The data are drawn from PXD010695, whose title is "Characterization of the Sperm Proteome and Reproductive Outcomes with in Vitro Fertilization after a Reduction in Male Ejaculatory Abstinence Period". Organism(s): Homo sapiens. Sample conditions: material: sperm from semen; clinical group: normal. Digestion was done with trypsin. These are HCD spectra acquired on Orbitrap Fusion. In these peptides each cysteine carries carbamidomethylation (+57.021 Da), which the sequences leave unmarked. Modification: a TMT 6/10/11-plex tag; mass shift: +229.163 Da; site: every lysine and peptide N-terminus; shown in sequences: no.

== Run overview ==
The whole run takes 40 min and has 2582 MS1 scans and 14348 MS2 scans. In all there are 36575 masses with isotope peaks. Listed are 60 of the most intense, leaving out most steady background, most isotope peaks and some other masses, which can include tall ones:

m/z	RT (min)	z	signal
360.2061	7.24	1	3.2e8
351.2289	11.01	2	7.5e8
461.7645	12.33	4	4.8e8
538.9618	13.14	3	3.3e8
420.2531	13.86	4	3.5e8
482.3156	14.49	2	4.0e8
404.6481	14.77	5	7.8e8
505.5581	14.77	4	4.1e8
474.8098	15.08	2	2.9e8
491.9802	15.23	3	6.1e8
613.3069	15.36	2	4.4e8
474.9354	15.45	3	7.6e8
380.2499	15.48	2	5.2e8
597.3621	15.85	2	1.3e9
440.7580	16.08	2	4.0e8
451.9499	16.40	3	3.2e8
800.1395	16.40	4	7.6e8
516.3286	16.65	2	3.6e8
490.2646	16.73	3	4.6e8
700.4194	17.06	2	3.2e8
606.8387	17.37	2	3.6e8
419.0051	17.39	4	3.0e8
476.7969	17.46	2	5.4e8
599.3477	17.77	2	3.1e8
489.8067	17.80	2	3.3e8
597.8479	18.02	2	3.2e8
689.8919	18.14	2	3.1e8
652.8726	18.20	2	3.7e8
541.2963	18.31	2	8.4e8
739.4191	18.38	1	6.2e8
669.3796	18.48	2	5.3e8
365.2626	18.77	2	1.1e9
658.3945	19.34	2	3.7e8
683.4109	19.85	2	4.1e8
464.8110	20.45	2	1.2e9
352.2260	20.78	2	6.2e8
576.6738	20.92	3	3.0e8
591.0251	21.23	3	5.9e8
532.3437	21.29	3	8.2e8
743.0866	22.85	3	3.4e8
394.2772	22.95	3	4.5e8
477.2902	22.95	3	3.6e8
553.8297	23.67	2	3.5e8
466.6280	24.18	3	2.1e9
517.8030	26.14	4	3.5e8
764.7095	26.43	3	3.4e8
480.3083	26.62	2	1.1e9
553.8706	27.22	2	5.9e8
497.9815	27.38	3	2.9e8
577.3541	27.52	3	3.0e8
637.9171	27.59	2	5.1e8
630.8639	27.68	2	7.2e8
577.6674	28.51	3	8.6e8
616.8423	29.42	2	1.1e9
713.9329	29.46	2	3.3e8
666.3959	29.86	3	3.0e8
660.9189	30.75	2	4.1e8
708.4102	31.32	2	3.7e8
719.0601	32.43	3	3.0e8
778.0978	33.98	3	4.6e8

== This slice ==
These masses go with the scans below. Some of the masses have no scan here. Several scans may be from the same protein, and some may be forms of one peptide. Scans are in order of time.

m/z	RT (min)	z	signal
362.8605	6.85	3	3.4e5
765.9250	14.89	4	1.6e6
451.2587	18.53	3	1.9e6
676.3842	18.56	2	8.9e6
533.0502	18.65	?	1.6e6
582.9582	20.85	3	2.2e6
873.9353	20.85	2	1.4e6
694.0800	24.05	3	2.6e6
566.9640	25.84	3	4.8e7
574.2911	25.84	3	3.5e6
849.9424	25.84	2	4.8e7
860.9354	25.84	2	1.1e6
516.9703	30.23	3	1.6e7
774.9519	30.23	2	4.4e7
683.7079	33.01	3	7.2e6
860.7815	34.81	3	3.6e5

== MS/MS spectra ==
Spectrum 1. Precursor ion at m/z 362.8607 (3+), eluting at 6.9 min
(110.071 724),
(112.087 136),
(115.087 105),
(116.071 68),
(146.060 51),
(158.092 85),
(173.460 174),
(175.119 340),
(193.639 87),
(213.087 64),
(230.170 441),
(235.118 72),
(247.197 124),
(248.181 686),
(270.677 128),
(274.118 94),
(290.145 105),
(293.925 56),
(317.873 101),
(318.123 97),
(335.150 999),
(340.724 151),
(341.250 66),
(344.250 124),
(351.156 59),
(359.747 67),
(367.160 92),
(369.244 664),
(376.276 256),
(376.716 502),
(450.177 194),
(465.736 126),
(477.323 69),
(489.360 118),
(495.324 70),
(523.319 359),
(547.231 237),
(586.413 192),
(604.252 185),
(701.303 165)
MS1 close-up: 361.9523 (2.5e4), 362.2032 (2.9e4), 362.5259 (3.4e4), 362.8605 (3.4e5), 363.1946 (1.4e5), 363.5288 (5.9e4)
Fragment matches:
112.087 R-NH3 immonium
158.092 y1-NH3
175.119 y1
193.639 b1 2+
213.087 internal PD
230.170 whole tag
270.677 b3 2+
274.118 y4 2+
318.123 y2-NH3
335.150 y2
351.156 y6 2+
367.160 internal PGPD
376.716 b5 2+
450.177 y3
523.319 b3-NH3
547.231 y4
604.252 y5
701.303 y6
Best match: RPGPDCR
P(correct): 0.99
Protein: DDB1- and CUL4-associated factor 10 (DCAF10, Q5QP82)

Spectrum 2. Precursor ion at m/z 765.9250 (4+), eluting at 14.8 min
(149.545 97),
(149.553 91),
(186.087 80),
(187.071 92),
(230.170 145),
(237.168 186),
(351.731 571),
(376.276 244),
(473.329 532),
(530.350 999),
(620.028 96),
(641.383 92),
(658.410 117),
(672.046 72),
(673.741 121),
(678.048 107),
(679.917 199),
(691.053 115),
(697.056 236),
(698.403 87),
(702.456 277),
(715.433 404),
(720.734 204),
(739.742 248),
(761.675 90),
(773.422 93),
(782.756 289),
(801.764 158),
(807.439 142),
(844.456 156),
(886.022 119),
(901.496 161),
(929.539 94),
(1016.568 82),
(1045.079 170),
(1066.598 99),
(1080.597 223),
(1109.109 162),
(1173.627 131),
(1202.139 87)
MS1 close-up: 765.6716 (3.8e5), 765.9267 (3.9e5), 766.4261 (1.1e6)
Fragment matches:
186.087 internal QG
187.071 internal GE
230.170 whole tag
237.168 y2 2+
351.731 b2 2+
376.276 y1
473.329 y2
530.350 y3
620.028 b12 3+
641.383 y4-NH3
658.410 y4
678.048 b14 3+
679.917 b6 2+
697.056 b15 3+
698.403 y5-NH3
702.456 b2
715.433 y5
720.734 b16 3+
739.742 b17 3+
761.675 prec-NH3 4+
782.756 b18 3+
801.764 b19 3+
886.022 b11 2+
901.496 y7
929.539 b12 2+
1016.568 b14 2+
1045.079 b15 2+
1080.597 b16 2+
1109.109 b17 2+
1173.627 b18 2+
1202.139 b19 2+
Best match: KDPSKN(+0.98)QGGGLSSSGAGEGQGPK
P(correct): 0.95
Protein: Bifunctional glutamate/proline--tRNA ligase (EPRS1, P07814)

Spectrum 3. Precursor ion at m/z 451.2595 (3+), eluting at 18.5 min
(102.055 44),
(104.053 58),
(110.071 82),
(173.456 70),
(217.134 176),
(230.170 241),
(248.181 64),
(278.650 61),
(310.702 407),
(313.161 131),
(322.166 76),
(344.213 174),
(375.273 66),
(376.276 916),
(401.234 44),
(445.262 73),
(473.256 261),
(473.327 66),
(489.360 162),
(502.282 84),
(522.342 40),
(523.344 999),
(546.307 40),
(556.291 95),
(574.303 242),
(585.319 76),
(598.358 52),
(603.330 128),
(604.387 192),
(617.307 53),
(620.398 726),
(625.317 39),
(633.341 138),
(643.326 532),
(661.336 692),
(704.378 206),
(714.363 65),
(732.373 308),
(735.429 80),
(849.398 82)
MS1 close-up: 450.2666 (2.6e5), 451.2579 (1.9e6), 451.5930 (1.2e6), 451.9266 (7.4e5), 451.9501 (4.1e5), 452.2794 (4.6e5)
Fragment matches:
102.055 E immonium
230.170 whole tag
310.702 y3 2+
344.213 b1
376.276 y1
473.256 b2
523.344 y2
546.307 a3
556.291 b3-H2O
574.303 b3
620.398 y3
633.341 a4
643.326 b4-H2O
661.336 b4
704.378 a5
714.363 b5-H2O
732.373 b5
Best match: NETSAPFK
P(correct): 0.99
Protein: Bifunctional glutamate/proline--tRNA ligase (EPRS1, P07814)

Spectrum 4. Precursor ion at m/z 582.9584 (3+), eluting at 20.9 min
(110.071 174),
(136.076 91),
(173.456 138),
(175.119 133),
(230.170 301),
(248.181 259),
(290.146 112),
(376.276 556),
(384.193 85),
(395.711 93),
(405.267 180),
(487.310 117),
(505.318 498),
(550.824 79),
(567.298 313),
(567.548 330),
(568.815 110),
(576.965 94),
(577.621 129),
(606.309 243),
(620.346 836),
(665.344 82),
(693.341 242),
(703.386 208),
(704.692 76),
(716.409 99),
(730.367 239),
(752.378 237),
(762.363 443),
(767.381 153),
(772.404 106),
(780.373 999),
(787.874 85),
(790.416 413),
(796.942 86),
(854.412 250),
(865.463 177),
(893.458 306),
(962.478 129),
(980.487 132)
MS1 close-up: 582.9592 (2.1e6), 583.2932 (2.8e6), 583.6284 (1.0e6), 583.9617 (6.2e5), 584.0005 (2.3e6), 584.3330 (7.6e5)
Fragment matches:
230.170 whole tag
376.276 y1
384.193 y4 2+
487.310 y2-H2O
505.318 y2
606.309 b3
620.346 y3
665.344 a4
693.341 b4
703.386 y4-CH4SO
752.378 a5
762.363 b5-H2O
767.381 y4
780.373 b5
790.416 y5-CH4SO
854.412 y5
865.463 a6
893.458 b6
962.478 b7-H2O
980.487 b7
Best match: ASW(+31.99)SSLSM(+15.99)DEK
P(correct): 0.85
Protein: Cytochrome c oxidase subunit 4 isoform 1, mitochondrial (COX4I1, P13073)

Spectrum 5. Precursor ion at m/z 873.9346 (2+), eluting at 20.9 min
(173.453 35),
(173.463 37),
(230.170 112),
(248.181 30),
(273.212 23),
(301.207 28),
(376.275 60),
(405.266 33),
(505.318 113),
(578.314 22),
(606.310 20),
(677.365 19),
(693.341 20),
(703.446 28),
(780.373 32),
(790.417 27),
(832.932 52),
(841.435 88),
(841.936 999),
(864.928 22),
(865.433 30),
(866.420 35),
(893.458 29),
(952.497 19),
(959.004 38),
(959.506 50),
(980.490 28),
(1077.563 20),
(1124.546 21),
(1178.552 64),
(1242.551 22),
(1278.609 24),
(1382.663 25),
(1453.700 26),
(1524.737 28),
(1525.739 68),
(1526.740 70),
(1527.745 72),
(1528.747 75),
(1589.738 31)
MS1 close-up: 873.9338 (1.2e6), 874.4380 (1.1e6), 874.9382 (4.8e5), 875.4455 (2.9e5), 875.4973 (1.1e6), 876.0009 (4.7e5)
The same neutral mass as scan 4, in a different charge state and at about the same time. The peaks in common include scan 4's b3, b4, b5, b6, b7, y1 and y2.
Fragment matches:
230.170 whole tag
273.212 a1
301.207 b1
376.275 y1
505.318 y2
578.314 a3
606.310 b3
693.341 b4
780.373 b5
790.417 y5-CH4SO
841.936 prec-CH4SO 2+
864.928 prec-H2O 2+
865.433 prec-H2O 2+ isotope
893.458 b6
952.497 a7
980.490 b7
1077.563 y8-CH4SO
1178.552 b9-CH4SO
1242.551 b9
1382.663 y10-CH4SO
Best match: ASW(+31.99)SSLSM(+15.99)DEK
P(correct): 0.90
Protein: Cytochrome c oxidase subunit 4 isoform 1, mitochondrial (COX4I1, P13073)

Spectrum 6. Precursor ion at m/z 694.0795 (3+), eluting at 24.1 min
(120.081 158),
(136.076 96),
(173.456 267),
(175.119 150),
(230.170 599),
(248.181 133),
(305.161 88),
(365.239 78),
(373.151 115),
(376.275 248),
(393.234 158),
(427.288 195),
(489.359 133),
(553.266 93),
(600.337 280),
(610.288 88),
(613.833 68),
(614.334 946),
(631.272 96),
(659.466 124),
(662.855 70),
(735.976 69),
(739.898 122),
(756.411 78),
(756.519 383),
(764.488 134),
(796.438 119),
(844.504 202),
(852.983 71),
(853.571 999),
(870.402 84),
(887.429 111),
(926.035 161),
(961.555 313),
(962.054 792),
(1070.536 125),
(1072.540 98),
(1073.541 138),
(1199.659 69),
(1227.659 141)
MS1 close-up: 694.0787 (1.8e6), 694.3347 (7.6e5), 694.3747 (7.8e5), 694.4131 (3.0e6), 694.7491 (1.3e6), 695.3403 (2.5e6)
Fragment matches:
136.076 Y immonium
230.170 whole tag
365.239 a1
376.275 y1
393.234 b1
427.288 y6 2+
489.359 y2
553.266 b2
610.288 b3
614.334 b6 2+
659.466 y4
662.855 b7 2+
735.976 y9 2+
739.898 b9 2+
756.519 y5
764.488 y10 2+
796.438 b10 2+
844.504 y11 2+
852.983 b11 2+
853.571 y6
870.402 b5
1199.659 a6
1227.659 b6
Best match: YCGPYKPPGILK
P(correct): 0.99
Protein: N(4)-(beta-N-acetylglucosaminyl)-L-asparaginase (AGA, P20933)

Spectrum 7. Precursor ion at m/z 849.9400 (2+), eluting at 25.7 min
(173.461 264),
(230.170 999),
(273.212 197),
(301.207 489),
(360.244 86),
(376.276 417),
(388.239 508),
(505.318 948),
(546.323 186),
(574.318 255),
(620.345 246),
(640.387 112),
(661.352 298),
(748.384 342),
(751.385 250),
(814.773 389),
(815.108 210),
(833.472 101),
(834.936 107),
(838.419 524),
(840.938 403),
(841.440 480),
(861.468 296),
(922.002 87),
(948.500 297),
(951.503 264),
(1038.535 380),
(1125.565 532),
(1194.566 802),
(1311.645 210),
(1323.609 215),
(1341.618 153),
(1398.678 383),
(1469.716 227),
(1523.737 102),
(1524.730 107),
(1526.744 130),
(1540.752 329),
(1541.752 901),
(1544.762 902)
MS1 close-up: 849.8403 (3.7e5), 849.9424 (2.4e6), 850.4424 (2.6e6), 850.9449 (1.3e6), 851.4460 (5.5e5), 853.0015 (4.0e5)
Compared with scan 4, the neutral mass is about 47.99 Da lighter. Recurring here: that scan's y1, y2 and y3.
Fragment matches:
230.170 whole tag
273.212 a1
301.207 b1
360.244 a2
376.276 y1
388.239 b2
505.318 y2
546.323 a3
574.318 b3
620.345 y3
661.352 b4
748.384 b5
751.385 y4
833.472 a6
838.419 y5
840.938 prec-H2O 2+
841.440 prec-H2O 2+ isotope
861.468 b6
948.500 b7
951.503 y6
1038.535 y7
1125.565 y8
1194.566 b9
1311.645 y9
1323.609 b10
1398.678 y10
Best match: ASWSSLSMDEK
P(correct): 0.99
Protein: Cytochrome c oxidase subunit 4 isoform 1, mitochondrial (COX4I1, P13073)

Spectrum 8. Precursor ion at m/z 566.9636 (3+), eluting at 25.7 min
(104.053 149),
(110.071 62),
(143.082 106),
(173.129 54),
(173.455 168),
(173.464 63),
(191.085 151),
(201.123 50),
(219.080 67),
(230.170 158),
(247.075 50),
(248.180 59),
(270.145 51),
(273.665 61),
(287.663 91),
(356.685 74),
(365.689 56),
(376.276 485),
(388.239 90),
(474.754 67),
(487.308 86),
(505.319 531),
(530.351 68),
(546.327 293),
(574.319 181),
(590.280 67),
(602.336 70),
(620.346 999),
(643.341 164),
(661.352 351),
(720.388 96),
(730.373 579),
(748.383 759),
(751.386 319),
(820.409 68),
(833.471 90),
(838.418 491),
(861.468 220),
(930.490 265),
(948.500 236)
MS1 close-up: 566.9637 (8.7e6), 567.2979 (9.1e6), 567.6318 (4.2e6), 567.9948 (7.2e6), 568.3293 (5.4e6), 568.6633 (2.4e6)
The same neutral mass as scan 7, at another charge and at about the same time. The peaks in common include scan 7's b5, b6, b7, y1, y2, y3, y4 and y5.
Fragment matches:
104.053 M immonium
173.129 internal SL-CO
191.085 internal SM-CO
201.123 internal SL
219.080 internal SM
230.170 whole tag
247.075 internal MD
376.276 y1
388.239 b2
487.308 y2-H2O
505.319 y2
546.327 a3
574.319 b3
602.336 y3-H2O
620.346 y3
643.341 b4-H2O
661.352 b4
720.388 a5
730.373 b5-H2O
748.383 b5
751.386 y4
820.409 y5-H2O
833.471 a6
838.418 y5
861.468 b6
930.490 b7-H2O
948.500 b7
Best match: ASWSSLSMDEK
P(correct): 0.99
Protein: Cytochrome c oxidase subunit 4 isoform 1, mitochondrial (COX4I1, P13073)

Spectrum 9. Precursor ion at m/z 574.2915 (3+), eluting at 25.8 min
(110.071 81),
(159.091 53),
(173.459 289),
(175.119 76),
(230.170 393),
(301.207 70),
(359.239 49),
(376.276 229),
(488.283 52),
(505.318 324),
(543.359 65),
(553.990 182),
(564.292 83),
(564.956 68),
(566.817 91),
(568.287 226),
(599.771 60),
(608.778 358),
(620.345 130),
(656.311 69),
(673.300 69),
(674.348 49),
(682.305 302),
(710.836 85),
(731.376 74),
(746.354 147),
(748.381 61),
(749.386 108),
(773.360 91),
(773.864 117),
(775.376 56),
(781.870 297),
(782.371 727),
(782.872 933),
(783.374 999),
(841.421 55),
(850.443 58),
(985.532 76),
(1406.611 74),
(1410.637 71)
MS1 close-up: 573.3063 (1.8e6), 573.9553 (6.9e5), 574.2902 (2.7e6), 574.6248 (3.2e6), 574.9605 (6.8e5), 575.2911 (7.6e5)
Relative to scan 8, this peptide measures about 21.98 Da heavier. Recurring here: that scan's b5, y1 and y2. Shifted by that mass: that scan's y4 to 773.360.
Fragment matches:
159.091 W immonium
230.170 whole tag
301.207 b1
376.276 y1
505.318 y2
568.287 prec-H2O 3+
710.836 y10 2+
748.381 b5
773.360 y4
Best match: ASWSSLSMDEK and a sodium ion in place of a proton (+21.982 Da), position not fixed by the fragments
P(correct): 0.70
Protein: Cytochrome c oxidase subunit 4 isoform 1, mitochondrial (COX4I1, P13073), if the peptide is right

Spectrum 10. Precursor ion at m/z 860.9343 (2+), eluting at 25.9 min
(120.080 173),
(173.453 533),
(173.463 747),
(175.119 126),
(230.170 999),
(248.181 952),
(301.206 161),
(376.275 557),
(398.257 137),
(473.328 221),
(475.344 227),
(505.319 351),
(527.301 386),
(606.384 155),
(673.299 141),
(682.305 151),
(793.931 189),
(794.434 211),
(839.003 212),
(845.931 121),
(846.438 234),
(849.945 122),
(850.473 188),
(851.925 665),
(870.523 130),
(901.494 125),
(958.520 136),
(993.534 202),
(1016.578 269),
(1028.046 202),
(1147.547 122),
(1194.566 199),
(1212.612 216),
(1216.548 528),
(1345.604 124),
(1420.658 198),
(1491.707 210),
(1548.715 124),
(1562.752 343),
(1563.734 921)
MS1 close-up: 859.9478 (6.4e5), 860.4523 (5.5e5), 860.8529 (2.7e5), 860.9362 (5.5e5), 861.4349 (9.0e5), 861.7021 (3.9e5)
Fragment matches:
230.170 whole tag
301.206 b1
376.275 y1
505.319 y2
851.925 prec-H2O 2+
1147.547 y8
1216.548 b9
1420.658 y10
Best match: ASWSSLSMDEK, carrying a sodium ion in place of a proton (+21.982 Da) at an undetermined site
P(correct): 0.40
Protein: Cytochrome c oxidase subunit 4 isoform 1, mitochondrial (COX4I1, P13073), if the peptide is right

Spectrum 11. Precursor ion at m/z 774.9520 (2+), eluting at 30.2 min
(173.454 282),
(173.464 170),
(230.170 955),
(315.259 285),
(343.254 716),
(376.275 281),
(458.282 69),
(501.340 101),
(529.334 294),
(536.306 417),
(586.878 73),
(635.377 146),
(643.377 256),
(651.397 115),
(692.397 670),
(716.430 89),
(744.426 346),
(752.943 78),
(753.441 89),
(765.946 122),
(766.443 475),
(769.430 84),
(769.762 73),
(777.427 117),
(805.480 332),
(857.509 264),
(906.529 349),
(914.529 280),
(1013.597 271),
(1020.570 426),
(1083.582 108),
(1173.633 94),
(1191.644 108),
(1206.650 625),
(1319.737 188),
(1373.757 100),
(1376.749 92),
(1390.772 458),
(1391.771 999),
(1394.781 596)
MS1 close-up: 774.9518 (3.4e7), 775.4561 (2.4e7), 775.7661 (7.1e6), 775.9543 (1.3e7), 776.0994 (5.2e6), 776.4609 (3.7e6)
Fragment matches:
230.170 whole tag
315.259 a1
343.254 b1
376.275 y1
501.340 a2
529.334 b2
536.306 y2
635.377 y3
643.377 b3
692.397 y4
716.430 a4
744.426 b4
765.946 prec-H2O 2+
766.443 prec-NH3 2+
805.480 y5
857.509 b5
906.529 y6
914.529 b6
1013.597 b7
1020.570 y7
1173.633 b8
1206.650 y8
Best match: LWNTLGVCK
P(correct): 0.99
Protein: Small ribosomal subunit protein RACK1 (RACK1, P63244)

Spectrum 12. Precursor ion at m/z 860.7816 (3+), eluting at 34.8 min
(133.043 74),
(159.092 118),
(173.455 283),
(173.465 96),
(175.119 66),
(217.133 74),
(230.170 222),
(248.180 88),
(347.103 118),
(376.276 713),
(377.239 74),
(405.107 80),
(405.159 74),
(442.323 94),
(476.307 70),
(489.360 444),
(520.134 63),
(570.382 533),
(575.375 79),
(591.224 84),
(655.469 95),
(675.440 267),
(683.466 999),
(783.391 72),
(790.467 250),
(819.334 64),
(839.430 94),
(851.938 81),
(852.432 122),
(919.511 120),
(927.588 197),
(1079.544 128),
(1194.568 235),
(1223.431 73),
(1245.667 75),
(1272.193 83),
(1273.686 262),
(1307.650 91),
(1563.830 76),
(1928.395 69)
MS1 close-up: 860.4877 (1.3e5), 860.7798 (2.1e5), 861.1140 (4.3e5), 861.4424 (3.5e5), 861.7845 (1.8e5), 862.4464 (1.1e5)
Fragment matches:
133.043 C(cam) immonium
159.092 W immonium
230.170 whole tag
347.103 internal CGE
376.276 y1
405.107 internal DCE
405.159 internal PFC
442.323 b2
489.360 y2
520.134 internal DCED
570.382 b3
591.224 internal PFCGE
655.469 a4
675.440 y3
683.466 b4
790.467 y4
919.511 y5
927.588 b6
1079.544 y6
1194.568 y7
1273.686 b9
1307.650 y8
Best match: IVQIPFCGEIDCEDWIK
P(correct): 0.99
Protein: Bifunctional glutamate/proline--tRNA ligase (EPRS1, P07814)

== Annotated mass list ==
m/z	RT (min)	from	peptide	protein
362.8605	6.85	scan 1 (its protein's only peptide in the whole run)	RPGPDCR	DCAF10 (rests on one peptide)
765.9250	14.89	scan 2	KDPSKN(+0.98)QGGGLSSSGAGEGQGPK	EPRS1
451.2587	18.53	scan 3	NETSAPFK	EPRS1
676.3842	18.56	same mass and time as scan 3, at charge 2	NETSAPFK	EPRS1
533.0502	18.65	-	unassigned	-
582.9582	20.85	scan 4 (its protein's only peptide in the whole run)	ASW(+31.99)SSLSM(+15.99)DEK	COX4I1 (rests on one peptide)
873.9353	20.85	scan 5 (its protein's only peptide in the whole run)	ASW(+31.99)SSLSM(+15.99)DEK	COX4I1 (rests on one peptide)
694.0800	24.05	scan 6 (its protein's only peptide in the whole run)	YCGPYKPPGILK	AGA (rests on one peptide)
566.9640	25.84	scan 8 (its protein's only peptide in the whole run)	ASWSSLSMDEK	COX4I1 (rests on one peptide)
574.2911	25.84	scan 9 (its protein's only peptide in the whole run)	ASWSSLSMDEK with a sodium ion in place of a proton (+21.982 Da); the site is not settled (uncertain)	COX4I1, if the peptide is right (rests on one peptide)
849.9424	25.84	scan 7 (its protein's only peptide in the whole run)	ASWSSLSMDEK	COX4I1 (rests on one peptide)
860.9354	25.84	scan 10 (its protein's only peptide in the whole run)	ASWSSLSMDEK, carrying a sodium ion in place of a proton (+21.982 Da) at an undetermined site (only a guess)	COX4I1, if the peptide is right (rests on one peptide)
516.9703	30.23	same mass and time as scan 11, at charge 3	LWNTLGVCK	RACK1
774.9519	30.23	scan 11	LWNTLGVCK	RACK1
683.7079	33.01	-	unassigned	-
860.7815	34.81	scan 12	IVQIPFCGEIDCEDWIK	EPRS1

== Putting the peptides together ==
- Scans 2, 3 and 12: 3 peptides of Bifunctional glutamate/proline--tRNA ligase (EPRS1, P07814). These scans cover residues 726-733, 987-1009 and 1442-1458 of its 1512 residues.